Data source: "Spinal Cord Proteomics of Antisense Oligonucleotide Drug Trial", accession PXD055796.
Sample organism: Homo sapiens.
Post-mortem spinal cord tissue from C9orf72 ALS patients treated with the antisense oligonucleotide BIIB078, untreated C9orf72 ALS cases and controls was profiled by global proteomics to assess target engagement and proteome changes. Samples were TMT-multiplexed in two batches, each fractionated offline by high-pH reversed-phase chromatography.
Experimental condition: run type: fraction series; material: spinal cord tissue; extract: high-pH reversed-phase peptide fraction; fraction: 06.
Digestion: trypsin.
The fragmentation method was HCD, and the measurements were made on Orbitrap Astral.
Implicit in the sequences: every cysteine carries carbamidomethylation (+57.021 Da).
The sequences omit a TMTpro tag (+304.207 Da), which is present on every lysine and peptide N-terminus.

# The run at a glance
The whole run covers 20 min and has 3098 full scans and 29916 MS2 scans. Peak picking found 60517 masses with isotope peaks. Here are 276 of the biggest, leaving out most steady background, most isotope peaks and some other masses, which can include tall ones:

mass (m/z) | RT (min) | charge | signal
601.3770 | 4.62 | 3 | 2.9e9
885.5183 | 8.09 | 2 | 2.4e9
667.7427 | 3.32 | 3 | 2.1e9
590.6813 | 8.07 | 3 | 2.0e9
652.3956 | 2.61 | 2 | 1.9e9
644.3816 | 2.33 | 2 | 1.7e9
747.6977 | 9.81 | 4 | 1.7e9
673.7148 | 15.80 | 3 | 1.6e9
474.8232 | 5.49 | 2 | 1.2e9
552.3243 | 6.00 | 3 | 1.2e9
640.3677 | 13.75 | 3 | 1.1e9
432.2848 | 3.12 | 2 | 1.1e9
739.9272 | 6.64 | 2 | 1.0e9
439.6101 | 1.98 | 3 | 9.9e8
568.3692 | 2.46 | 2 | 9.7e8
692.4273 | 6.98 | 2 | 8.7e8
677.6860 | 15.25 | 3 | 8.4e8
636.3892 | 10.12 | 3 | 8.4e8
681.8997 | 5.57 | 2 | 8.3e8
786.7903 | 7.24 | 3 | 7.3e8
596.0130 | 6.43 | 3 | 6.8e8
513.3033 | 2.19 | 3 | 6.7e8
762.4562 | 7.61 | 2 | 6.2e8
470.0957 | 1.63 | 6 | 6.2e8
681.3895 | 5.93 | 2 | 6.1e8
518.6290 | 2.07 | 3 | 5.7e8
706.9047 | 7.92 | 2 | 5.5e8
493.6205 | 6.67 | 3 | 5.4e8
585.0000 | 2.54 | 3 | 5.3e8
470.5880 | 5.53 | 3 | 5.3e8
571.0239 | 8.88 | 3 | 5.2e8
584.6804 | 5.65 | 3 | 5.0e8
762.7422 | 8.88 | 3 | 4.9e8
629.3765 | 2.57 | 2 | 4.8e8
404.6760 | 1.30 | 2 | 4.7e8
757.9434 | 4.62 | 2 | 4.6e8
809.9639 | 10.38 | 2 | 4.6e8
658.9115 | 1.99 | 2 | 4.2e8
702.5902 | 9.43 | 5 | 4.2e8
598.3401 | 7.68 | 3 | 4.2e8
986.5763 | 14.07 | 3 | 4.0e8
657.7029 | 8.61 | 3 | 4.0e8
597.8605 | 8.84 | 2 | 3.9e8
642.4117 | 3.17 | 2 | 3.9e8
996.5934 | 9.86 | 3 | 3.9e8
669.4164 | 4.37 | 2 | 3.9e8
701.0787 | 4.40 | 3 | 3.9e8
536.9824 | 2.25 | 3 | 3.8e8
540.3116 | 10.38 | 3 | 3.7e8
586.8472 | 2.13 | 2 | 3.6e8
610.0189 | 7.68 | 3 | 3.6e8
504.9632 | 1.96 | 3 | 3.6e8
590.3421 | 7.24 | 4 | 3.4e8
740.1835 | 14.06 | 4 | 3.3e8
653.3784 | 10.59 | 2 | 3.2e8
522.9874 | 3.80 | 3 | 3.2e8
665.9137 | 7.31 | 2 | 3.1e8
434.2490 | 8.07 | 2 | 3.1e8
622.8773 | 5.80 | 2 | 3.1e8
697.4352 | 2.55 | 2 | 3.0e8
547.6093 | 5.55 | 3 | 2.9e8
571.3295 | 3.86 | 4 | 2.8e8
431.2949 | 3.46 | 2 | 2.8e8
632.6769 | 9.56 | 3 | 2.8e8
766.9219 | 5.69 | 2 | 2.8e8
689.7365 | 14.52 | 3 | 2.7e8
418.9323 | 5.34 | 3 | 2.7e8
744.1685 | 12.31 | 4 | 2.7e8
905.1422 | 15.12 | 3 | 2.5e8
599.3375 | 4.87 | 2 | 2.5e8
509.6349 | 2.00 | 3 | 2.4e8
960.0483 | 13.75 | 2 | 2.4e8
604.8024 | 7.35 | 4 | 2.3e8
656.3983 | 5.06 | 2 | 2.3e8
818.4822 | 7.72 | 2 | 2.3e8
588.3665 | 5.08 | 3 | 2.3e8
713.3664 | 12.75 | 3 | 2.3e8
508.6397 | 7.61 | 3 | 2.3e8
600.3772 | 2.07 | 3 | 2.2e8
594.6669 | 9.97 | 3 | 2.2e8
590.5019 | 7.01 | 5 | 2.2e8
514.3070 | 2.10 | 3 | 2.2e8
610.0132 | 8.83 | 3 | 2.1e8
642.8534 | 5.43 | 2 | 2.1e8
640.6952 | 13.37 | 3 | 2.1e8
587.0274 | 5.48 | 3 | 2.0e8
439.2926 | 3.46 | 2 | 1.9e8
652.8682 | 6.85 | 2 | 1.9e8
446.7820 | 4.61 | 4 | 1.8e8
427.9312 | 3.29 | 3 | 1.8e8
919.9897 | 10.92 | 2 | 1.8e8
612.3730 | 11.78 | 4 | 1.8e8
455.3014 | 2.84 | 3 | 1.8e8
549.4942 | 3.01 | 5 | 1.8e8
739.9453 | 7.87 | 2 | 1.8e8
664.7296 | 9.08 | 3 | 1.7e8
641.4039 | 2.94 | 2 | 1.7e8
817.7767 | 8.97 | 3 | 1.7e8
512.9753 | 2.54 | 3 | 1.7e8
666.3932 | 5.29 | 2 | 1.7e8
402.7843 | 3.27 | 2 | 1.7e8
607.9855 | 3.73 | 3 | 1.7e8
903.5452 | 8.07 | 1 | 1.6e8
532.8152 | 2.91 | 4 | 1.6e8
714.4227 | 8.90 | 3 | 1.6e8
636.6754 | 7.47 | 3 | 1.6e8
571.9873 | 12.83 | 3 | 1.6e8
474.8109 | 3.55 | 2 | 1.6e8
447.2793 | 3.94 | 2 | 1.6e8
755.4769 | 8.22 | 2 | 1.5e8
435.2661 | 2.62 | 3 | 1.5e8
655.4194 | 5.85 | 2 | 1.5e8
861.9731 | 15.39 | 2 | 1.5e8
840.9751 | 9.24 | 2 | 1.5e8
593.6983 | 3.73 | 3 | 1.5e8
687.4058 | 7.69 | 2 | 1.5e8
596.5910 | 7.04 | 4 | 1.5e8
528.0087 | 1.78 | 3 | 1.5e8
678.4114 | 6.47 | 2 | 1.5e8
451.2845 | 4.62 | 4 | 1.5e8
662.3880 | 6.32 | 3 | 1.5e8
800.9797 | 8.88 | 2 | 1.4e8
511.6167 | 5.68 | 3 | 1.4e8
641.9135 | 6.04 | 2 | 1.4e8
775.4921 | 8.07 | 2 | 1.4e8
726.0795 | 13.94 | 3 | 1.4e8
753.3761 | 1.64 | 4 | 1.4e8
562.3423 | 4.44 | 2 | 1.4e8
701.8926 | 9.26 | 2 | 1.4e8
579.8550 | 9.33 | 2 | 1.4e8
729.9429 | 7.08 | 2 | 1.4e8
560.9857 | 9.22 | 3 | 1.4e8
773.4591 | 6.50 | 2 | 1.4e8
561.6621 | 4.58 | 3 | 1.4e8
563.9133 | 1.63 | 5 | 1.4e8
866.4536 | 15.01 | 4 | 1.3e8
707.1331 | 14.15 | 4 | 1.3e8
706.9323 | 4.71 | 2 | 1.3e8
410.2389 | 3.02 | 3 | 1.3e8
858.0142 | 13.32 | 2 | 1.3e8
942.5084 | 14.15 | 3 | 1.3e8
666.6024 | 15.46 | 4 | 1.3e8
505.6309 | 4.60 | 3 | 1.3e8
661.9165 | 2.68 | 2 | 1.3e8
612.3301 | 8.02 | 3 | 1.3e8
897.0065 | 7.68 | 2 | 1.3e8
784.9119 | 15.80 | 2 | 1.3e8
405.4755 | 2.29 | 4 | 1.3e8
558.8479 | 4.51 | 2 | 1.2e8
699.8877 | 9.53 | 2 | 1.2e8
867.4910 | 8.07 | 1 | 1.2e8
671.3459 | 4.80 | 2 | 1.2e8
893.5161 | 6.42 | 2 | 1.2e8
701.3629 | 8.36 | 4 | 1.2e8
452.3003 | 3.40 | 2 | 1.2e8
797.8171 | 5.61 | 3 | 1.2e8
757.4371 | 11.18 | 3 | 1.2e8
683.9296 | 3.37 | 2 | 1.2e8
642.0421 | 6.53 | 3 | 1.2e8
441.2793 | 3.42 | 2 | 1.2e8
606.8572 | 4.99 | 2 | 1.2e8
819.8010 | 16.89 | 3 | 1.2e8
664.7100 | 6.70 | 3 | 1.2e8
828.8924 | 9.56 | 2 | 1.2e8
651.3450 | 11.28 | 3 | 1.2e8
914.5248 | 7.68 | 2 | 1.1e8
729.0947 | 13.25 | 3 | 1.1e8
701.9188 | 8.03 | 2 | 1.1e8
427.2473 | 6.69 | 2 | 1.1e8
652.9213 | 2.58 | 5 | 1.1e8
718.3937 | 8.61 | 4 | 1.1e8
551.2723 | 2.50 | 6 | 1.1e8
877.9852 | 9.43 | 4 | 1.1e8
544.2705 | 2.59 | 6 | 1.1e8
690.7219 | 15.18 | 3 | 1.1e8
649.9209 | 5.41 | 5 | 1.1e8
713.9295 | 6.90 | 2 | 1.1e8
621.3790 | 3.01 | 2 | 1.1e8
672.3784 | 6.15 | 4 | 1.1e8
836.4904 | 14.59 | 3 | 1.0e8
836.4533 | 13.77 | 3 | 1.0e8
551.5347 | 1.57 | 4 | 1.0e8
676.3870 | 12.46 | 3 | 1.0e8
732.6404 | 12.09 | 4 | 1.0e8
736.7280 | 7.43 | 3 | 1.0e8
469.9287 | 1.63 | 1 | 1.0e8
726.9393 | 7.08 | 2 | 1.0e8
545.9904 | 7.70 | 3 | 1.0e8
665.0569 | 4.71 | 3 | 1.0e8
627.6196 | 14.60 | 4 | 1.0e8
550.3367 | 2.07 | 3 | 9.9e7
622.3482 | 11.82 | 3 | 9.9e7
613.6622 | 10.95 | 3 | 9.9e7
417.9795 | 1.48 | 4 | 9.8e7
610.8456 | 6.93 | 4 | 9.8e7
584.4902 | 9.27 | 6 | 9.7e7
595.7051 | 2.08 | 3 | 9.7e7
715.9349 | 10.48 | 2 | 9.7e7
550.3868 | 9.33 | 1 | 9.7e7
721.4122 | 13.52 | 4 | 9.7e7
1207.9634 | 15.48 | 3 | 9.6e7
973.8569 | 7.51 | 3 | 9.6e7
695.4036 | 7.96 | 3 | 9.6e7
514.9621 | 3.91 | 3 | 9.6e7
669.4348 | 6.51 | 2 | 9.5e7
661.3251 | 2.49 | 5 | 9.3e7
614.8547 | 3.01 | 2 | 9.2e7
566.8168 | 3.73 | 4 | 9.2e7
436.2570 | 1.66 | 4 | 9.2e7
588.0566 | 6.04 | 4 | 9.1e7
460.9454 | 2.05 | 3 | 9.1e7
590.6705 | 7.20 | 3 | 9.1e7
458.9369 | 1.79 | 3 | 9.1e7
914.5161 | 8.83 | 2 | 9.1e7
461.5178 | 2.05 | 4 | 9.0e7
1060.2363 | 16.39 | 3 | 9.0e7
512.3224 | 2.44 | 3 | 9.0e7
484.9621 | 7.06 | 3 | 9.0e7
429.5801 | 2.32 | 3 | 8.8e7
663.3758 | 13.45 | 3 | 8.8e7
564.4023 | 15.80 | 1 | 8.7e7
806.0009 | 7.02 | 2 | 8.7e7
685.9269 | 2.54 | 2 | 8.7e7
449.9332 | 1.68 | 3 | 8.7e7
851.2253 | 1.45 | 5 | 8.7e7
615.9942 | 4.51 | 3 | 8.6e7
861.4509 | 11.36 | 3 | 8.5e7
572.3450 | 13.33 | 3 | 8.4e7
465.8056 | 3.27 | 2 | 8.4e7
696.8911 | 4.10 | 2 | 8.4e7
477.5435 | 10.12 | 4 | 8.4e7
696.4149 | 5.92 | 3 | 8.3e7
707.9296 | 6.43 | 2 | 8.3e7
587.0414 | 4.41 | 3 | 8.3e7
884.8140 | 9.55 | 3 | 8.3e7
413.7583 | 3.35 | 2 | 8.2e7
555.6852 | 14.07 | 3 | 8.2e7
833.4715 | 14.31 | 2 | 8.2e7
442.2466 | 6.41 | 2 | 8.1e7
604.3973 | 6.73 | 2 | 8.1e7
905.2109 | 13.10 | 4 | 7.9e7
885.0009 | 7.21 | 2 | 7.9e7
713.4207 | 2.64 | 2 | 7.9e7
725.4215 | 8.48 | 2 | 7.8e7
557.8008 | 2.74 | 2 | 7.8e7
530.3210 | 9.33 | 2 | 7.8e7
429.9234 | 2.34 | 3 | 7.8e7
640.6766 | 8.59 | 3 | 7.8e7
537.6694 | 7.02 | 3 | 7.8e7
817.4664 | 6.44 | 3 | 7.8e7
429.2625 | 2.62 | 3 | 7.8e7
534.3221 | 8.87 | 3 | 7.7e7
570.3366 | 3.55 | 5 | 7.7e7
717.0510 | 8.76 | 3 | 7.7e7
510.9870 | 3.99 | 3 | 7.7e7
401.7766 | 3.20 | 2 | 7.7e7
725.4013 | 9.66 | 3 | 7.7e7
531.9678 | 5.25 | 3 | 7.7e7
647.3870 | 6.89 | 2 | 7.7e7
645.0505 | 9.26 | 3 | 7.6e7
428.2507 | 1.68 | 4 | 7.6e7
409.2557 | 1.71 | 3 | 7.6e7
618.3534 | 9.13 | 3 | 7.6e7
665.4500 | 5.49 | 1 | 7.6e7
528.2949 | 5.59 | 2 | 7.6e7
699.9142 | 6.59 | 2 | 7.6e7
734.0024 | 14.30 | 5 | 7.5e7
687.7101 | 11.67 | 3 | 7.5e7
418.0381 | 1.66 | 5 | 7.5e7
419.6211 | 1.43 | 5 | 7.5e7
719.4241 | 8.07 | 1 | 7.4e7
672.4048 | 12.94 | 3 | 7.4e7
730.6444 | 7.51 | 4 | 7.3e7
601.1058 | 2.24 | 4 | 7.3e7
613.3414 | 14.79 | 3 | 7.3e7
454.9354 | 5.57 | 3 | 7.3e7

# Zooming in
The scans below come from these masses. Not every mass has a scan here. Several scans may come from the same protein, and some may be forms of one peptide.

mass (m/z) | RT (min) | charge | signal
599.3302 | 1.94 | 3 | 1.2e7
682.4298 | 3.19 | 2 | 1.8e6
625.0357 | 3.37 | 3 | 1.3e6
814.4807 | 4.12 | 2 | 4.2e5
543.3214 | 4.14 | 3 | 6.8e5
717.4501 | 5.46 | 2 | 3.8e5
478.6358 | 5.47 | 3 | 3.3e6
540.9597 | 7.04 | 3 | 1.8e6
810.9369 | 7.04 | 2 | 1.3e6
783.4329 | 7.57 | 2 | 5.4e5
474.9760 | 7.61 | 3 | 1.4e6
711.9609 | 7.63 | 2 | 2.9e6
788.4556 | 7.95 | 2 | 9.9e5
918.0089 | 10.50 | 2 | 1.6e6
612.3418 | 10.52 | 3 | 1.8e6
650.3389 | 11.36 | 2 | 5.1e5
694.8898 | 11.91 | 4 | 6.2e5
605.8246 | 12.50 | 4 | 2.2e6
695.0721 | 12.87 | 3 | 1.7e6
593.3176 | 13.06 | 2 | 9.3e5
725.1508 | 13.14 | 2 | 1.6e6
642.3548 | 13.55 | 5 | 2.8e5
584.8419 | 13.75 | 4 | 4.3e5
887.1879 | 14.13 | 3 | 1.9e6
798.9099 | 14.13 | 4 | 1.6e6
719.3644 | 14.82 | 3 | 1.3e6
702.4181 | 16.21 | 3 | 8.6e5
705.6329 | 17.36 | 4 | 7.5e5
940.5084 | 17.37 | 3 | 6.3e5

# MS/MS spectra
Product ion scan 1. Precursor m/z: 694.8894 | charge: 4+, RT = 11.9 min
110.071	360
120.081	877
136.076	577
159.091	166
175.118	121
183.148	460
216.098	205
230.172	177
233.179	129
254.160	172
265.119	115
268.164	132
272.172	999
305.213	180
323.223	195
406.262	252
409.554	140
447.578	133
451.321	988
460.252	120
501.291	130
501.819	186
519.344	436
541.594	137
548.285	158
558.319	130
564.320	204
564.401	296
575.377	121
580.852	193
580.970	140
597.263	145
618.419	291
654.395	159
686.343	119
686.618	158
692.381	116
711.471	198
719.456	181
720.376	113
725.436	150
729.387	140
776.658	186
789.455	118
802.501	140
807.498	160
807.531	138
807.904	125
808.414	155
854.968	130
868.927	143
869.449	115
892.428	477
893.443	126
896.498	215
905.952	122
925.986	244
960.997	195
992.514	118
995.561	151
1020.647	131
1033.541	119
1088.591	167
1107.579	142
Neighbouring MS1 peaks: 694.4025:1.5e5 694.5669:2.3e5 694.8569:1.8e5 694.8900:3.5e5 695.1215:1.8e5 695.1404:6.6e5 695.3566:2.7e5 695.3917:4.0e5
Annotation: {"120.081": "Imm-F", "136.076": "Imm-Y", "305.213": "intact tag", "406.262": "b1", "451.321": "y1", "519.344": "b2", "564.401": "y2", "618.419": "b3", "711.471": "y3", "719.456": "b4", "720.376": "y12+++", "1033.541": "b12++", "1088.591": "y6", "1107.579": "b7-H2O"}
Interpretation: TIVTNEYMKDDFFIK, confident
Source protein: Phosphatidylinositol transfer protein beta isoform (PITPNB, P48739)

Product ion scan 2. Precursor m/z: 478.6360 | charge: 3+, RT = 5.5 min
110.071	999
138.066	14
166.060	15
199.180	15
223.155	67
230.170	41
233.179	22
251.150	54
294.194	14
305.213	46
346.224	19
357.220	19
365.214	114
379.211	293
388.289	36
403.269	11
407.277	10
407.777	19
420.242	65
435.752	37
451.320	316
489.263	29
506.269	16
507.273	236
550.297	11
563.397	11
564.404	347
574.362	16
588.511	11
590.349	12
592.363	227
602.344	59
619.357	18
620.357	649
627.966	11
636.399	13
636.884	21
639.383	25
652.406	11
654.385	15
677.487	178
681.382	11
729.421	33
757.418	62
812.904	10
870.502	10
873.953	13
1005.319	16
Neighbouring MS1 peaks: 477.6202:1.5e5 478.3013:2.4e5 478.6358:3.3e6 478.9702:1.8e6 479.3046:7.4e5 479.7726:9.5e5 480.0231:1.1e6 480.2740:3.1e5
Annotation: {"110.071": "Imm-H", "223.155": "int LH-CO", "251.150": "int LH", "305.213": "intact tag", "379.211": "b4++", "407.777": "y4++", "420.242": "b1", "435.752": "b5++", "451.320": "y1", "489.263": "b2-H2O", "507.273": "b2", "564.404": "y2", "592.363": "a3", "602.344": "b3-H2O", "620.357": "b3", "677.487": "y3", "729.421": "a4", "757.418": "b4", "870.502": "b5"}
Interpretation: DSLHLLK, confident
Source protein: EMILIN-2 (EMILIN2, Q9BXX0)

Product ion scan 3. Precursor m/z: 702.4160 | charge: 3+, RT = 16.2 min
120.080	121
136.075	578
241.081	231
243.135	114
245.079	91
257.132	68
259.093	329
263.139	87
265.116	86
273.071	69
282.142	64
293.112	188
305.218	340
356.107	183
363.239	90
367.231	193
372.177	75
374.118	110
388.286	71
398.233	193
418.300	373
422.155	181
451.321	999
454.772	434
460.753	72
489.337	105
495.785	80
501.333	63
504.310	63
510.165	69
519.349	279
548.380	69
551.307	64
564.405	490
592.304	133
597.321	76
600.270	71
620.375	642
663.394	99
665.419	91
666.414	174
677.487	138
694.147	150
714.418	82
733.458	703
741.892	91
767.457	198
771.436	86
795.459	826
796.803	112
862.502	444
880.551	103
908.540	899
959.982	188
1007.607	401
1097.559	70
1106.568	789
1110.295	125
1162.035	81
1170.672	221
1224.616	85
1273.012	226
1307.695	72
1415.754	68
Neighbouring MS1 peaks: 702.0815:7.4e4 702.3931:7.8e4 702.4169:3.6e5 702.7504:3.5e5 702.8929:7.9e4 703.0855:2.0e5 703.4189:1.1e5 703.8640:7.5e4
Annotation: {"120.080": "Imm-F", "136.075": "Imm-Y", "372.177": "int EEL", "418.300": "b1", "422.155": "int YEE", "451.321": "y1", "501.333": "b2-H2O", "519.349": "b2", "564.405": "y2", "666.414": "b3", "677.487": "y3", "795.459": "b4", "880.551": "a5", "908.540": "b5", "1007.607": "b6", "1170.672": "b7"}
Interpretation: ITFELVYEELLK, confident
Source protein: Inter-alpha-trypsin inhibitor heavy chain H4 (ITIH4, Q14624)

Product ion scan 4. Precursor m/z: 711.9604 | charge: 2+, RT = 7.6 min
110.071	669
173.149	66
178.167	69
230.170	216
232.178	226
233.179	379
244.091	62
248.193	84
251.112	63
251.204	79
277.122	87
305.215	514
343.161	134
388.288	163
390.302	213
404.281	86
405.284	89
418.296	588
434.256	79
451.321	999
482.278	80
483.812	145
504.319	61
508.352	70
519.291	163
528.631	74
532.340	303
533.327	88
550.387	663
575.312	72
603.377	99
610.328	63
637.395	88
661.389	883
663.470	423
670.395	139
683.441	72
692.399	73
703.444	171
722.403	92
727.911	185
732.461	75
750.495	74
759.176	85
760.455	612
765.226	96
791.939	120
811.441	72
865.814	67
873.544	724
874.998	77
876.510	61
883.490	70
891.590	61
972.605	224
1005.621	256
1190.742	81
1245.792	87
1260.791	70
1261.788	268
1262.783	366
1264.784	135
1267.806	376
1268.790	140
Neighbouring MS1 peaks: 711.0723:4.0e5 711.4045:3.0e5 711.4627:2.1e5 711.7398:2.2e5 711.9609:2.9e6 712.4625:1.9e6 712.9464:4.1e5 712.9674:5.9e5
Annotation: {"244.091": "int NE", "305.215": "intact tag", "343.161": "int NEV", "390.302": "a1", "418.296": "b1", "451.321": "y1", "532.340": "b2", "550.387": "y2", "661.389": "b3", "663.470": "y3", "703.444": "precursor-NH3++", "732.461": "a4", "760.455": "b4", "873.544": "b5", "891.590": "y5", "972.605": "b6", "1005.621": "y6"}
Interpretation: LNEVIVK, possible; else LNEVLVK, possible
These differ only by I and L, which have the same mass.
Source protein: Intersectin-1 (ITSN1, Q15811) (or a close relative)

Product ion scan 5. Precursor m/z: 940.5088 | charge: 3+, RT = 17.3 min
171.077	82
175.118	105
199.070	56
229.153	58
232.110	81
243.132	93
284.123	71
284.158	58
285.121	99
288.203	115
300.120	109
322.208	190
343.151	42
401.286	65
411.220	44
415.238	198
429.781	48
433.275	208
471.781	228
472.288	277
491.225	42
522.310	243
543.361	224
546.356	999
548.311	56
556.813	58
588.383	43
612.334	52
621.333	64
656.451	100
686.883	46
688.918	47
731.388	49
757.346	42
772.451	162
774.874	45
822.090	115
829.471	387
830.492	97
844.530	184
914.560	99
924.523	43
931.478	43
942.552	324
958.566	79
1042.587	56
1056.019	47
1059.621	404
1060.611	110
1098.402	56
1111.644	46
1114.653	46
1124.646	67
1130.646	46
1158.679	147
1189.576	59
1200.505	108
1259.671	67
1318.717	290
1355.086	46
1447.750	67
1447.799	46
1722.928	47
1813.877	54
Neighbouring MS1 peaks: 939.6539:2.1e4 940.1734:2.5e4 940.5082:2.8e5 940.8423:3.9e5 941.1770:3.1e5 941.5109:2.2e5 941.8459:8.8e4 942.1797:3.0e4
Annotation: {"175.118": "y1", "243.132": "int EL", "284.123": "int PEG", "288.203": "y2", "401.286": "y3", "411.220": "int ALPE", "433.275": "b2", "543.361": "y5", "546.356": "b3", "656.451": "y6", "772.451": "b5", "829.471": "b6", "844.530": "y8", "914.560": "a7", "942.552": "b7", "958.566": "y9", "1042.587": "y10-NH3", "1059.621": "y10", "1130.646": "b9", "1158.679": "y11", "1259.671": "b10", "1318.717": "y12", "1447.750": "y13"}
Interpretation: GALPEGITSELECVTNSTLAAIIR, confident
Source protein: Actin-binding protein WASF3 (WASF3, Q9UPY6)

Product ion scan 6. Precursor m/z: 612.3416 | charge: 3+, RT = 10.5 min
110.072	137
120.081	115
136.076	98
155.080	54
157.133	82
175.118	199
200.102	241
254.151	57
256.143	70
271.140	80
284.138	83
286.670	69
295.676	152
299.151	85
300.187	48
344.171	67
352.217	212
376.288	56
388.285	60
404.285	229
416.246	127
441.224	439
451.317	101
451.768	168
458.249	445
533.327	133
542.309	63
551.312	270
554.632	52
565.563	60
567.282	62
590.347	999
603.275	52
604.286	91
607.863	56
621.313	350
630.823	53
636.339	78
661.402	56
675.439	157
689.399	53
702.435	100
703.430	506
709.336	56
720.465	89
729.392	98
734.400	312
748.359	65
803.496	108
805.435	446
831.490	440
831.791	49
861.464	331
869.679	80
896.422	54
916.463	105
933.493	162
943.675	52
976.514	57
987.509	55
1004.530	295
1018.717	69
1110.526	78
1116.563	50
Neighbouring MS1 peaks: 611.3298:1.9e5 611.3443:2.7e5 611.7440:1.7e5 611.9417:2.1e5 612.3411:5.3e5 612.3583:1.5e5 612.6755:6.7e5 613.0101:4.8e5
Annotation: {"136.076": "Imm-Y", "175.118": "y1", "200.102": "int QA", "256.143": "int PW-CO", "271.140": "int AQA", "284.138": "int PW", "344.171": "y2-NH3", "376.288": "a1", "404.285": "b1", "441.224": "y3-NH3", "458.249": "y3", "533.327": "b2", "590.347": "b3", "604.286": "y4-NH3", "621.313": "y4", "675.439": "a4", "703.430": "b4", "734.400": "y5", "803.496": "a5", "805.435": "y6", "831.490": "b5", "916.463": "y7-NH3", "933.493": "y7", "987.509": "y8-NH3", "1004.530": "y8"}
Interpretation: VEGLQAQALYPWR, confident
Source protein: Intersectin-1 (ITSN1, Q15811)

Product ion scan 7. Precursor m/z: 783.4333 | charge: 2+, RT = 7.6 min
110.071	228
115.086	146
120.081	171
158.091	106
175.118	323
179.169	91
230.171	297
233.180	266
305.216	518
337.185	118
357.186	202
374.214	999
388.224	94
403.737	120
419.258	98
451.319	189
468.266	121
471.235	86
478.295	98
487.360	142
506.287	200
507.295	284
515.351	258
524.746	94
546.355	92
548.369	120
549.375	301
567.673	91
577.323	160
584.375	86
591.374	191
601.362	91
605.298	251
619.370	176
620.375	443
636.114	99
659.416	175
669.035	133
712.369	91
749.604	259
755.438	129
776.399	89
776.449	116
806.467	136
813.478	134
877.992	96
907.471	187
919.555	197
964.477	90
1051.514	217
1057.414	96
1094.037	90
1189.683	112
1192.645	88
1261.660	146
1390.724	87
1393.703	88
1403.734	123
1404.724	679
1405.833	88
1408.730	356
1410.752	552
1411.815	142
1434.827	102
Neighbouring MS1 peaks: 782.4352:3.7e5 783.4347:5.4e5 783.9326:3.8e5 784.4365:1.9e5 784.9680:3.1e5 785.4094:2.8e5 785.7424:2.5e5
Annotation: {"120.081": "Imm-F", "158.091": "y1-NH3", "175.118": "y1", "305.216": "intact tag", "357.186": "y3-NH3", "374.214": "y3", "471.235": "y4-H2O", "487.360": "a2", "515.351": "b2", "584.375": "b3-H2O", "659.416": "b4", "806.467": "b5", "907.471": "y8", "919.555": "b6", "964.477": "y9", "1051.514": "y10", "1192.645": "b9"}
Interpretation: PISGFITGDQAR, confident
Source protein: Intersectin-1 (ITSN1, Q15811)

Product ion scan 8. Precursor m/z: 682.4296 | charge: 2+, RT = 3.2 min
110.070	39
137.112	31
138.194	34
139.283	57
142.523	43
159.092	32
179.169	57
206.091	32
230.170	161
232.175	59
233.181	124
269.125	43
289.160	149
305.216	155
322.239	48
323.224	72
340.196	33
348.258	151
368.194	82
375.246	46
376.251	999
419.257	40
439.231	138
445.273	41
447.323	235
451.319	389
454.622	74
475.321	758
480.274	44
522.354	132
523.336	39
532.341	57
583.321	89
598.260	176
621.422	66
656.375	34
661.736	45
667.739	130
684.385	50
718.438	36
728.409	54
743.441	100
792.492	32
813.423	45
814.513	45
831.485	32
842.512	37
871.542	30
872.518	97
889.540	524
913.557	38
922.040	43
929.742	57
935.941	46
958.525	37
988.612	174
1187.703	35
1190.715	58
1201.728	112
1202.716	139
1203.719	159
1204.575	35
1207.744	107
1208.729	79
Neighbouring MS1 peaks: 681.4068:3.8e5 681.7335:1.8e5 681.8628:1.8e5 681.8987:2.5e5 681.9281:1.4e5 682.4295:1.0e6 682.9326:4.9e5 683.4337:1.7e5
Annotation: {"269.125": "int PGN", "305.216": "intact tag", "348.258": "a1", "368.194": "int VPGN", "376.251": "b1", "439.231": "int PGNVA", "445.273": "y6++", "447.323": "a2", "451.319": "y1", "475.321": "b2", "522.354": "y2", "621.422": "y3", "718.438": "y4-NH3", "743.441": "b5", "792.492": "y5", "814.513": "a6", "842.512": "b6", "872.518": "y6-NH3", "889.540": "y6", "913.557": "b7", "988.612": "y7"}
Interpretation: AVPGNVAK, likely
Source protein: E3 SUMO-protein ligase RanBP2 (RANBP2, P49792), if the peptide is right

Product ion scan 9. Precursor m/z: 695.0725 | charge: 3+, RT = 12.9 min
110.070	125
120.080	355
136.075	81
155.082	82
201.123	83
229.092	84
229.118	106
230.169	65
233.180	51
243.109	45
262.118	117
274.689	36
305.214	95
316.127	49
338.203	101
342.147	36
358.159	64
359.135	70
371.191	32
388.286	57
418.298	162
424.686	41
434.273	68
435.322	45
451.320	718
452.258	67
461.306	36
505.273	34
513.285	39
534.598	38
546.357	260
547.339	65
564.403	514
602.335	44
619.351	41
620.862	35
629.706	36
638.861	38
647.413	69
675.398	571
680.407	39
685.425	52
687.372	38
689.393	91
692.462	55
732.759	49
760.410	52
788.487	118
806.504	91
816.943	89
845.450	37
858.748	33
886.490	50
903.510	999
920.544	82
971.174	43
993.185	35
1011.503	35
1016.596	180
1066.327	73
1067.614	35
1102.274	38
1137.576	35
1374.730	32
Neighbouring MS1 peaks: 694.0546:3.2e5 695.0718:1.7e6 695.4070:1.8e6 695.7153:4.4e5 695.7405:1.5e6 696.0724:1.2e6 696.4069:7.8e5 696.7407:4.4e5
Annotation: {"120.080": "Imm-F", "201.123": "int ID-CO", "229.092": "int NN", "229.118": "int ID", "243.109": "int NQ", "262.118": "int FN", "305.214": "intact tag", "358.159": "int EID", "371.191": "int QEI", "418.298": "b1", "451.320": "y1", "546.357": "b2", "564.403": "y2", "675.398": "b3", "689.393": "precursor-NH3+++", "692.462": "y3", "788.487": "b4", "806.504": "y4", "886.490": "b5-NH3", "903.510": "b5", "920.544": "y5", "1016.596": "b6", "1067.614": "y6", "1374.730": "b9-NH3"}
Interpretation: LQEIDIFNNQLK, confident
Source protein: Intersectin-1 (ITSN1, Q15811)

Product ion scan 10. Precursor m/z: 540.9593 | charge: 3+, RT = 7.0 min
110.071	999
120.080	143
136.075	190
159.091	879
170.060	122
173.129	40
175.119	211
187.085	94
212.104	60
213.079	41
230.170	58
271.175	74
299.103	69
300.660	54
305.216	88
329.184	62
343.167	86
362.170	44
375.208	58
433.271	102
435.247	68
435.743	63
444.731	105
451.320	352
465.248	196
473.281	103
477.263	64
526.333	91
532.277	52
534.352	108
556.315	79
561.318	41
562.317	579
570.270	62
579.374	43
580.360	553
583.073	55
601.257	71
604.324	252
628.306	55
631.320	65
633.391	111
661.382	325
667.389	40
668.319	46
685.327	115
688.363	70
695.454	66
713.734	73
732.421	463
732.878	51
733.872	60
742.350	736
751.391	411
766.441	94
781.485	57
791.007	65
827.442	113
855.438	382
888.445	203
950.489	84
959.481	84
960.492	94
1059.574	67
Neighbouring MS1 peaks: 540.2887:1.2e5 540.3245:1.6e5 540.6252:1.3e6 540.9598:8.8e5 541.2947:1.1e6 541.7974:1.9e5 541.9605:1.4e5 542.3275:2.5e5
Annotation: {"136.075": "Imm-Y", "159.091": "Imm-W", "305.216": "intact tag", "375.208": "y3-NH3++", "451.320": "y1", "465.248": "b1", "580.360": "y2", "628.306": "b2", "685.327": "b3", "742.350": "b4", "766.441": "y3", "827.442": "a5", "855.438": "b5"}
Interpretation: CYGGLWEK, confident
Source protein: Inositol polyphosphate 5-phosphatase K (INPP5K, Q9BT40)
Probably co-isolated: GAEVAHFMNALR/3 at m/z 540.63, with y1 175.119, b2 433.271, y4 473.281, b3 562.317, y5 604.324, b4 661.382, b5 732.421, y6 751.391, y7 888.445, y8 959.481

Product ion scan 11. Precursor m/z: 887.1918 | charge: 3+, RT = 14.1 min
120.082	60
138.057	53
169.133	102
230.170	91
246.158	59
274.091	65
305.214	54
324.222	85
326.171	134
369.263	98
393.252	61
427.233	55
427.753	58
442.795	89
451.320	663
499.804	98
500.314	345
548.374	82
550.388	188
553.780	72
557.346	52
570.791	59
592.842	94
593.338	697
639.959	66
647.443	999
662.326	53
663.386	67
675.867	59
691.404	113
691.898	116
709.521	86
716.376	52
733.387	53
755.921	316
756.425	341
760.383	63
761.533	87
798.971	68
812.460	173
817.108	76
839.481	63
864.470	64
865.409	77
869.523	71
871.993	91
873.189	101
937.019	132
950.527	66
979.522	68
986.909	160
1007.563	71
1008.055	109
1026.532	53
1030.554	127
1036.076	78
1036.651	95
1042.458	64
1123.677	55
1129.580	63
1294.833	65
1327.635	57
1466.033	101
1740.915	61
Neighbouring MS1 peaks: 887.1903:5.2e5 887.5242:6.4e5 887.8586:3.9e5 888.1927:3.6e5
Annotation: {"120.082": "Imm-F", "305.214": "intact tag", "324.222": "y3++", "326.171": "int PVE", "369.263": "b1++", "442.795": "b2++", "451.320": "y1", "500.314": "b3++", "550.388": "y2", "593.338": "b5++", "647.443": "y3", "691.404": "b7++", "709.521": "a1", "755.921": "b8++", "756.425": "b8++ M+1", "812.460": "b9++", "950.527": "b11++", "1036.651": "y6"}
Interpretation: KFDADPVELFEIPVK, confident
Source protein: Glycerophosphocholine phosphodiesterase GPCPD1 (GPCPD1, Q9NPB8)

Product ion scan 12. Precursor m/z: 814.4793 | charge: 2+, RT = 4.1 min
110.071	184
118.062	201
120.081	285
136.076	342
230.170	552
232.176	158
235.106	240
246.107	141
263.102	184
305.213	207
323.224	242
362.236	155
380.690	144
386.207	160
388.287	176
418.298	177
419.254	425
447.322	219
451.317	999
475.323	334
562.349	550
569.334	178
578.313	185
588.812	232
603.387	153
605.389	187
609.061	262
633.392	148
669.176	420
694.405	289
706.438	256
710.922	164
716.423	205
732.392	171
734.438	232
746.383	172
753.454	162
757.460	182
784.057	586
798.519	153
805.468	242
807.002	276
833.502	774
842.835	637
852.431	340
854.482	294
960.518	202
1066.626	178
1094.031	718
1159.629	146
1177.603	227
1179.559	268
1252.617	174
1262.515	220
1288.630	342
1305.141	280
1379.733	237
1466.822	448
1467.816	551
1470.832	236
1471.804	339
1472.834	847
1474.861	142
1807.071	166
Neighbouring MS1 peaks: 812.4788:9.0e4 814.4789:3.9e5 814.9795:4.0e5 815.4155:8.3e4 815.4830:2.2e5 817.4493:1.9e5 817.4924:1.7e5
Annotation: {"305.213": "intact tag", "362.236": "b1", "447.322": "a2", "451.317": "y1", "475.323": "b2", "562.349": "b3", "633.392": "b4", "694.405": "y4", "706.438": "a5", "716.423": "b5-H2O", "734.438": "b5", "805.468": "precursor-H2O++", "833.502": "b6", "1066.626": "y8", "1159.629": "b10-H2O"}
Interpretation: GLSATVTGGQ[Deamidated]K, probable
Source protein: Myelin proteolipid protein (PLP1, P60201)

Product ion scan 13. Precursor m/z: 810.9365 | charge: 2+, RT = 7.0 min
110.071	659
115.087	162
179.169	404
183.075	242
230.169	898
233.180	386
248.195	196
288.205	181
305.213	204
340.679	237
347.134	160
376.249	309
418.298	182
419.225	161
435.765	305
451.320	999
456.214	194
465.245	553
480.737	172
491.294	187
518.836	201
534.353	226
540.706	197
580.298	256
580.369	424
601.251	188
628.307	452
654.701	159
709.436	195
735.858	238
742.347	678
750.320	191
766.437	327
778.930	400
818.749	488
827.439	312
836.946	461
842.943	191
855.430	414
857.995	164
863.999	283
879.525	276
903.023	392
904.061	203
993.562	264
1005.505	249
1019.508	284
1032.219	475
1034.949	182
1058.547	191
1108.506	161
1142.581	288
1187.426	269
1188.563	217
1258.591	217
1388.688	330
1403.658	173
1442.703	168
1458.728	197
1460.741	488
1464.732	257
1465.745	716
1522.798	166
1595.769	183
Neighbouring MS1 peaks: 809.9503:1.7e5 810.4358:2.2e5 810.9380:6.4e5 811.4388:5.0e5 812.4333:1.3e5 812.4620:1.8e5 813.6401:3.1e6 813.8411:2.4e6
The same neutral mass as scan 10, in a different charge state and at about the same time. Shared peaks include scan 10's b1, b2, b4, b5, y1, y2 and y3.
Annotation: {"305.213": "intact tag", "451.320": "y1", "465.245": "b1", "580.369": "y2", "628.307": "b2", "742.347": "b4", "766.437": "y3", "827.439": "a5", "855.430": "b5", "879.525": "y4", "993.562": "y6"}
Interpretation: CYGGLWEK, confident
Source protein: Inositol polyphosphate 5-phosphatase K (INPP5K, Q9BT40)

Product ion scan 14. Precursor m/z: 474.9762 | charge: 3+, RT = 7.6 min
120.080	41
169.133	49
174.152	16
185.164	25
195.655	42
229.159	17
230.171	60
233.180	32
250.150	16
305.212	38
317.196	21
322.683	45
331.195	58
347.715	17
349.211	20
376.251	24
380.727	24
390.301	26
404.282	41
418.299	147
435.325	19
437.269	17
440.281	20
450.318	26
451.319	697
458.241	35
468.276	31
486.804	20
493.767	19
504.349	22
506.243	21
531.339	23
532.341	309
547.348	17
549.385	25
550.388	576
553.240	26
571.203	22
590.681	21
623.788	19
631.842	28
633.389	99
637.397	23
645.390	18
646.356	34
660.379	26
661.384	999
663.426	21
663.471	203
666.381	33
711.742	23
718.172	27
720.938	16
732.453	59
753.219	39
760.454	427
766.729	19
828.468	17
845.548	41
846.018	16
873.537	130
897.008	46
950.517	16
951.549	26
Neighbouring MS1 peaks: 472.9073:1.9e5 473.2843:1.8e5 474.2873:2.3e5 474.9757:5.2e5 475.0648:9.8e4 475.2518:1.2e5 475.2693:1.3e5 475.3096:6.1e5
Annotation: {"305.212": "intact tag", "390.301": "a1", "418.299": "b1", "451.319": "y1", "504.349": "a2", "532.341": "b2", "550.388": "y2", "633.389": "a3", "661.384": "b3", "663.471": "y3", "732.453": "a4", "760.454": "b4", "873.537": "b5"}
Interpretation: LNEVIVK, possible; else LNEVLVK, possible
These differ only by I and L, which have the same mass.
Source protein: Intersectin-1 (ITSN1, Q15811) (or a close relative)

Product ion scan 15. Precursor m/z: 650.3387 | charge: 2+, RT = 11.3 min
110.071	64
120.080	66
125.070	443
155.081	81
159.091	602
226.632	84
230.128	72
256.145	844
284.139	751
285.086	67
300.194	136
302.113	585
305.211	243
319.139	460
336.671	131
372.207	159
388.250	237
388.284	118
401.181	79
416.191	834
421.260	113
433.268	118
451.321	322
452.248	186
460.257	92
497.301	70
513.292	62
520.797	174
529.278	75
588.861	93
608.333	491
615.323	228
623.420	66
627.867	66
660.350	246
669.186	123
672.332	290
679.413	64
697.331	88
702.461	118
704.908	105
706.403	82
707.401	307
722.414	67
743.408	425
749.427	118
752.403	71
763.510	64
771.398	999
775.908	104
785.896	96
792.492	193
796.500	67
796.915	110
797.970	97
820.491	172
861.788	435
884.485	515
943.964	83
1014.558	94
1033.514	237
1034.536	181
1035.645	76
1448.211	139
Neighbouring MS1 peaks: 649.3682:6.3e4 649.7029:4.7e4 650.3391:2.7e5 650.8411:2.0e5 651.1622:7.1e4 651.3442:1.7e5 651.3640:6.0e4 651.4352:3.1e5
Annotation: {"159.091": "Imm-W", "302.113": "y2-NH3", "305.211": "intact tag", "319.139": "y2", "416.191": "y3", "452.248": "b1", "529.278": "y4", "608.333": "b3-CH4SO", "672.332": "b3", "707.401": "b4-CH4SO", "743.408": "a4", "771.398": "b4", "820.491": "b5-CH4SO", "884.485": "b5"}
Interpretation: M[Oxidation]YGVLPWN, confident
Source protein: Myelin proteolipid protein (PLP1, P60201)

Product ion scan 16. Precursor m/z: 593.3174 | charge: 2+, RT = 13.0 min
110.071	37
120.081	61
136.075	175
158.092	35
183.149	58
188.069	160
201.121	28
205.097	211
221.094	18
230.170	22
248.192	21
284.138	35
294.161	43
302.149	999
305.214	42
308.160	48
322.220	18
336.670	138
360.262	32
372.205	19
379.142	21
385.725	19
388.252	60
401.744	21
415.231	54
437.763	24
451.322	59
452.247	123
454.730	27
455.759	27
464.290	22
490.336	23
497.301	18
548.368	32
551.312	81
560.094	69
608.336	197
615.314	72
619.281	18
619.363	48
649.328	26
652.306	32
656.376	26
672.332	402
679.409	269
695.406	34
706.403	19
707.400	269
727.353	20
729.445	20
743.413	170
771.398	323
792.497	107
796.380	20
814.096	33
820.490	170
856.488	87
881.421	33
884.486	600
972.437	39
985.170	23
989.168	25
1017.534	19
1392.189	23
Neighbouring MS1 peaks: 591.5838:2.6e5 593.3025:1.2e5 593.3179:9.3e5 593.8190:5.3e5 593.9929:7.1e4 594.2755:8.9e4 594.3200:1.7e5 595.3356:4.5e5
Against scan 15, the neutral mass is about 114.04 Da lighter. Shared peaks include scan 15's b1, b3, b4 and b5. Shifted by that mass: scan 15's y2 to 205.097 (y1 here), y3 to 302.149 (y2 here), y4 to 415.231 (y3 here).
Annotation: {"136.075": "Imm-Y", "205.097": "y1", "221.094": "int YG", "284.138": "y2-H2O", "302.149": "y2", "305.214": "intact tag", "415.231": "y3", "452.247": "b1", "551.312": "b2-CH4SO", "608.336": "b3-CH4SO", "615.314": "b2", "672.332": "b3", "707.400": "b4-CH4SO", "771.398": "b4", "820.490": "b5-CH4SO", "856.488": "a5", "884.486": "b5"}
Interpretation: M[Oxidation]YGVLPW, confident
Source protein: Myelin proteolipid protein (PLP1, P60201)

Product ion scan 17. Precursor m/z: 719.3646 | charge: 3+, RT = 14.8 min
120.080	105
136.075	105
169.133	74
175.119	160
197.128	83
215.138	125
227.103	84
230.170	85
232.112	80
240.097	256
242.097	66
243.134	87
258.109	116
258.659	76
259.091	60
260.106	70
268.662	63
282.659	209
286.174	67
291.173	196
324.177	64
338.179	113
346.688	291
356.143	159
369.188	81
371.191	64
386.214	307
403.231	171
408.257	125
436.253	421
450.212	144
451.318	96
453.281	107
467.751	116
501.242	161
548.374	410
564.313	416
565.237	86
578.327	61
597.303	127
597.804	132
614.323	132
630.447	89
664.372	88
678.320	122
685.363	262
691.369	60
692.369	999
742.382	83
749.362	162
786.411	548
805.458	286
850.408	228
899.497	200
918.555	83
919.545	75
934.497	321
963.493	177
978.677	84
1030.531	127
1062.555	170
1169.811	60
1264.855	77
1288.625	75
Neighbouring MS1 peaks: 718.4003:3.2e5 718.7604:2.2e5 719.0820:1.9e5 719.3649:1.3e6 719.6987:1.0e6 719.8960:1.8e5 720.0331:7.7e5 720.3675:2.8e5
Annotation: {"175.119": "y1", "286.174": "int LTA", "371.191": "int QLE", "386.214": "y3-CH4SO", "408.257": "a1", "436.253": "b1", "450.212": "y3", "501.242": "y4-CH4SO", "564.313": "b2", "565.237": "y4", "614.323": "y5-CH4SO", "664.372": "a3", "678.320": "y5", "685.363": "y6-CH4SO", "692.369": "b3", "749.362": "y6", "786.411": "y7-CH4SO", "805.458": "b4", "850.408": "y7", "899.497": "y8-CH4SO", "934.497": "b5", "963.493": "y8", "1030.531": "y9-CH4SO", "1062.555": "b6"}
Interpretation: MQQLEQMLTALDQM[Oxidation]R, confident
Source protein: Signal transducer and activator of transcription 3 (STAT3, P40763)

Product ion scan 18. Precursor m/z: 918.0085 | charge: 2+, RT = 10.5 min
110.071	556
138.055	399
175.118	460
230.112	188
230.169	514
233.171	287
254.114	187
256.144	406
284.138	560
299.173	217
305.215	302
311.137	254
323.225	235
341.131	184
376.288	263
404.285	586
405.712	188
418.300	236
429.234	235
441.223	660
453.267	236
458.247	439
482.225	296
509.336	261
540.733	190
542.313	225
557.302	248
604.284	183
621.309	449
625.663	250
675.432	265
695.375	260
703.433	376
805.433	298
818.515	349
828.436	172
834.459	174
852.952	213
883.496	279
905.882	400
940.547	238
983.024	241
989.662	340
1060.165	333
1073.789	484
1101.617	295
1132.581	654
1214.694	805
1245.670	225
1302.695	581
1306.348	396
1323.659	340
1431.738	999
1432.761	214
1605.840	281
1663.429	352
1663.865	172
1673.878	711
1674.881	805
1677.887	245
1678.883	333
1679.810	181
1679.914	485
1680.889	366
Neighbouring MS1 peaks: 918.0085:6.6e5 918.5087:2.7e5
Same neutral mass as scan 6, in a different charge state and at about the same time. Recurring here: scan 6's b1, b4, y1, y3, y4 and y6.
Annotation: {"175.118": "y1", "305.215": "intact tag", "376.288": "a1", "404.285": "b1", "441.223": "y3-NH3", "458.247": "y3", "604.284": "y4-NH3", "621.309": "y4", "675.432": "a4", "703.433": "b4", "805.433": "y6", "1101.617": "b8", "1132.581": "y9", "1214.694": "b9", "1245.670": "y10", "1302.695": "y11", "1431.738": "y12"}
Interpretation: VEGLQAQALYPWR, confident
Source protein: Intersectin-1 (ITSN1, Q15811)

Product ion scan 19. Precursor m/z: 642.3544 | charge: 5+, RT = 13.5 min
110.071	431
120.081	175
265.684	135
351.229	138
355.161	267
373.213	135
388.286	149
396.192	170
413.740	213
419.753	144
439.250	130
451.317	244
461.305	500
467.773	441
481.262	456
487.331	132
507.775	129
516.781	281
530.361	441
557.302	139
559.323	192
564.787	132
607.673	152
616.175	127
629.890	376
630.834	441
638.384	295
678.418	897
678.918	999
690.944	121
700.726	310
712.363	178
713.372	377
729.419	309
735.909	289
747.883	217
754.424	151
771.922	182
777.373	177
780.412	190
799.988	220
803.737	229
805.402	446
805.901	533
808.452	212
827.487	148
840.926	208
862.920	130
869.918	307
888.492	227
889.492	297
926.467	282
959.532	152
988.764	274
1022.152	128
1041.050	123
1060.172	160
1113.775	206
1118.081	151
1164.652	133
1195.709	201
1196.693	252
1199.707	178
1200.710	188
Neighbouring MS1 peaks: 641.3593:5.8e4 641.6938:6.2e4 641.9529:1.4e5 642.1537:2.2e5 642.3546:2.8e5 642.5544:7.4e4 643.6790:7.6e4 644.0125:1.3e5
Annotation: {"110.071": "Imm-H", "120.081": "Imm-F", "355.161": "int PEQ", "413.740": "y7++", "481.262": "b5++", "507.775": "b6-H2O++", "516.781": "b6++", "629.890": "y8++", "630.834": "b8++", "638.384": "b3", "678.418": "y9++", "678.918": "y9++ M+1", "712.363": "b9++", "729.419": "y6", "747.883": "b10++", "805.402": "b11++", "805.901": "b11++ M+1", "808.452": "y7-H2O", "869.918": "b12++", "926.467": "b13++"}
Interpretation: SFVWHALDYADELPKPEQLAIR isolated at M+1, confident
Source protein: E3 SUMO-protein ligase RanBP2 (RANBP2, P49792)

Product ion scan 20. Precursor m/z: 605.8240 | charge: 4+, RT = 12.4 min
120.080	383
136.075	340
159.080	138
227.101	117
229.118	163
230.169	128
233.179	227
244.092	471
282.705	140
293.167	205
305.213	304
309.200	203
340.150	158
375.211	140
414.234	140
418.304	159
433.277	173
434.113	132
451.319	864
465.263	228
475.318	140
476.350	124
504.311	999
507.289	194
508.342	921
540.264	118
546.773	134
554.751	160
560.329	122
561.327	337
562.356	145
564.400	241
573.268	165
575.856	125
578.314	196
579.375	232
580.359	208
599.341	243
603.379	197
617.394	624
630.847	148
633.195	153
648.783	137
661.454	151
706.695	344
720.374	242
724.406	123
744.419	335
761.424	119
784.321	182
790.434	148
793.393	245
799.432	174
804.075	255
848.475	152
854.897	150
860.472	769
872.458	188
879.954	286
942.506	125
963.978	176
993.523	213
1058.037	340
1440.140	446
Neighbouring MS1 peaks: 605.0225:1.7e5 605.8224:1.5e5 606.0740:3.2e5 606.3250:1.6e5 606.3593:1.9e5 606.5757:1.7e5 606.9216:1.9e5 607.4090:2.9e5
Annotation: {"136.075": "Imm-Y", "305.213": "intact tag", "433.277": "b1", "451.319": "y1", "504.311": "b2", "508.342": "y2", "562.356": "y3-NH3", "579.375": "y3", "617.394": "b3", "790.434": "y5-NH3", "860.472": "b5"}
Interpretation: QALQDLLSEYM[Oxidation]NNAGK isolated at M+1, probable
Source protein: Catenin alpha-3 (CTNNA3, Q9UI47)

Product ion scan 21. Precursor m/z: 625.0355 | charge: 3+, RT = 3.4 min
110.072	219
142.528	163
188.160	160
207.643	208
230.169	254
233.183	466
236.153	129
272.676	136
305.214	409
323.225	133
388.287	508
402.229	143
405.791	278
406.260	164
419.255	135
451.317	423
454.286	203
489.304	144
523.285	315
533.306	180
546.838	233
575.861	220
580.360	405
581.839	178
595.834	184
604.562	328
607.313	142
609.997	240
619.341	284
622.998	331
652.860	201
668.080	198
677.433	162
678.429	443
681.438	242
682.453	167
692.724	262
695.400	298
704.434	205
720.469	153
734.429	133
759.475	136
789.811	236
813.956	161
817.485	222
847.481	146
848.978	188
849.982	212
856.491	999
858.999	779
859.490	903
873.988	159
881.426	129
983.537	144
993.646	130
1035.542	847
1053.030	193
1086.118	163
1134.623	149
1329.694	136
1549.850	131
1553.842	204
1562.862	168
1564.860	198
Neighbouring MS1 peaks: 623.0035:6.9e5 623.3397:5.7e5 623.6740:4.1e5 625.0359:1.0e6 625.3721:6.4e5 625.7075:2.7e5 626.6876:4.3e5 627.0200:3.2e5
Annotation: {"305.214": "intact tag", "406.260": "b1", "451.317": "y1", "580.360": "y2", "695.400": "y3", "734.429": "y7++", "1035.542": "y6"}
Interpretation: TKPGWDEK, probable
Source protein: Transmembrane and coiled-coil domain-containing protein 4 (TMCO4, Q5TGY1)

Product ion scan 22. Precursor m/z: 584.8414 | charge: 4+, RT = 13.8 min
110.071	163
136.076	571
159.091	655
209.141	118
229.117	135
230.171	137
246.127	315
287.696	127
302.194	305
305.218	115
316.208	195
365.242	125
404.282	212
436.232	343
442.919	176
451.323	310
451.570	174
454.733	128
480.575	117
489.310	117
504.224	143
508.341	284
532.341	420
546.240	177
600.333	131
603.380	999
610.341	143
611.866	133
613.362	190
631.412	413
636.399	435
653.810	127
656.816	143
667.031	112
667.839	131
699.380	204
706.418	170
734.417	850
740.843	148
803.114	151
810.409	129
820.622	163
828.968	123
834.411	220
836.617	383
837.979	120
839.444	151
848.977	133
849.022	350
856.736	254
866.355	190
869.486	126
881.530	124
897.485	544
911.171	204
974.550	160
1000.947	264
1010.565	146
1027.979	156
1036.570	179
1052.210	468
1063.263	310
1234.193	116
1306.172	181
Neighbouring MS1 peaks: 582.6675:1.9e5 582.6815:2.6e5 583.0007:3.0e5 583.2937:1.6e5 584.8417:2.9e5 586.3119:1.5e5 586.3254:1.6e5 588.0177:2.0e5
Annotation: {"404.282": "b1", "451.323": "y1", "508.341": "y2", "532.341": "b2", "631.412": "b3", "636.399": "y3", "974.550": "b6"}
Interpretation: VQVVEDICLLNIQGK, probable
Source protein: EMILIN-2 (EMILIN2, Q9BXX0)

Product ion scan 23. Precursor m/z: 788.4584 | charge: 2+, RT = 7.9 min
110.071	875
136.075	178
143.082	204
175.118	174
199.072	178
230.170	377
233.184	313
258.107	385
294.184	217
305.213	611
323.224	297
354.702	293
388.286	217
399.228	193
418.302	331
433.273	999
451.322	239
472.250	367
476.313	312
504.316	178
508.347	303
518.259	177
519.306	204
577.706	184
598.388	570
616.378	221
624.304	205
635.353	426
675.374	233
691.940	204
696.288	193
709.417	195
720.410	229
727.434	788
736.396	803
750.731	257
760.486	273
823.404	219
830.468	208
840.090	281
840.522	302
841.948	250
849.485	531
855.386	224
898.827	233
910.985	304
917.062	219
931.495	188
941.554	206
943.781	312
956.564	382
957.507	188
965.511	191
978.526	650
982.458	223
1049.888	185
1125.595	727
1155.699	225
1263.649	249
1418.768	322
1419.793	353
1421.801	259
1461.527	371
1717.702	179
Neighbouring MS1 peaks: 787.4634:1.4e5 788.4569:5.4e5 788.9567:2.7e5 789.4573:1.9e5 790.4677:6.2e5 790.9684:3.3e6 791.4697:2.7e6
Annotation: {"305.213": "intact tag", "433.273": "b1", "451.322": "y1", "476.313": "a2", "504.316": "b2", "598.388": "y2", "635.353": "b3", "709.417": "y3-H2O", "727.434": "y3", "736.396": "b4", "840.522": "y4", "849.485": "b5", "941.554": "y5", "978.526": "b6", "1125.595": "b7"}
Interpretation: QAMTLEFK, confident
Source protein: Serine hydroxymethyltransferase, cytosolic (SHMT1, P34896)

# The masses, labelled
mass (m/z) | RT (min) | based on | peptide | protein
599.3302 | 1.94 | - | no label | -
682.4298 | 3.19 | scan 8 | AVPGNVAK (uncertain) | RANBP2, if the peptide is right
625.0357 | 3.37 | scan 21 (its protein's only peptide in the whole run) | TKPGWDEK | TMCO4 (rests on one peptide)
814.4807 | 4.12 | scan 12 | GLSATVTGGQ[Deamidated]K | PLP1
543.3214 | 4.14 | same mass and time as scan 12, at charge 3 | GLSATVTGGQ[Deamidated]K | PLP1
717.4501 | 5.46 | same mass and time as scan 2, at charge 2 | DSLHLLK | EMILIN2
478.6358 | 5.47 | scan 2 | DSLHLLK | EMILIN2
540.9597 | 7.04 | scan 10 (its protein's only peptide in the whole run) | CYGGLWEK | INPP5K (rests on one peptide)
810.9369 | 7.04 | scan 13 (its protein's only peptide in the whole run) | CYGGLWEK | INPP5K (rests on one peptide)
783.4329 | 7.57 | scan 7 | PISGFITGDQAR | ITSN1
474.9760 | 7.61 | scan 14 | LNEVIVK (I or L uncertain) | ITSN1 (or a close relative)
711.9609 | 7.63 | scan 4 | LNEVIVK (I or L uncertain) | ITSN1 (or a close relative)
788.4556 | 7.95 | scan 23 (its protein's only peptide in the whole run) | QAMTLEFK | SHMT1 (rests on one peptide)
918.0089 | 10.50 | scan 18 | VEGLQAQALYPWR | ITSN1
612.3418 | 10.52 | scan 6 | VEGLQAQALYPWR | ITSN1
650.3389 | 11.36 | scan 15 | M[Oxidation]YGVLPWN | PLP1
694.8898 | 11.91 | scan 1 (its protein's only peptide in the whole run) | TIVTNEYMKDDFFIK | PITPNB (rests on one peptide)
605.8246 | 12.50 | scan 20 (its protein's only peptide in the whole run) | QALQDLLSEYM[Oxidation]NNAGK isolated at M+1 | CTNNA3 (rests on one peptide)
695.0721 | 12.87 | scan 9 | LQEIDIFNNQLK | ITSN1
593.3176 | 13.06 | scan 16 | M[Oxidation]YGVLPW | PLP1
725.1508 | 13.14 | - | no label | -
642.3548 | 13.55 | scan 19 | SFVWHALDYADELPKPEQLAIR isolated at M+1 | RANBP2
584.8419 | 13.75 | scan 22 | VQVVEDICLLNIQGK | EMILIN2
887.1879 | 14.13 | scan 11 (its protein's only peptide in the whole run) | KFDADPVELFEIPVK | GPCPD1 (rests on one peptide)
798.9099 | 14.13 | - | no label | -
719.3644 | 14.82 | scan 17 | MQQLEQMLTALDQM[Oxidation]R | STAT3
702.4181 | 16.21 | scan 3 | ITFELVYEELLK | ITIH4
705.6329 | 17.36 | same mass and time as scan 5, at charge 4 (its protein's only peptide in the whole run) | GALPEGITSELECVTNSTLAAIIR | WASF3 (rests on one peptide)
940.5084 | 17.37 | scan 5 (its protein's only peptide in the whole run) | GALPEGITSELECVTNSTLAAIIR | WASF3 (rests on one peptide)

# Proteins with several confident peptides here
- Scans 2 and 22: 2 peptides of EMILIN-2 (EMILIN2, Q9BXX0). These scans cover residues 546-560 and 578-584 of its 1053 residues.
- Scans 4, 6, 7, 9, 14 and 18: 4 peptides of Intersectin-1 (ITSN1, Q15811). These scans cover residues 34-45, 597-608, 913-925 and 1522-1528 of its 1721 residues. 1 of the peptides could also come from a close relative.
- Scans 12, 15 and 16: 3 peptides of Myelin proteolipid protein (PLP1, P60201). These scans cover residues 112-122 and 206-213 of its 277 residues.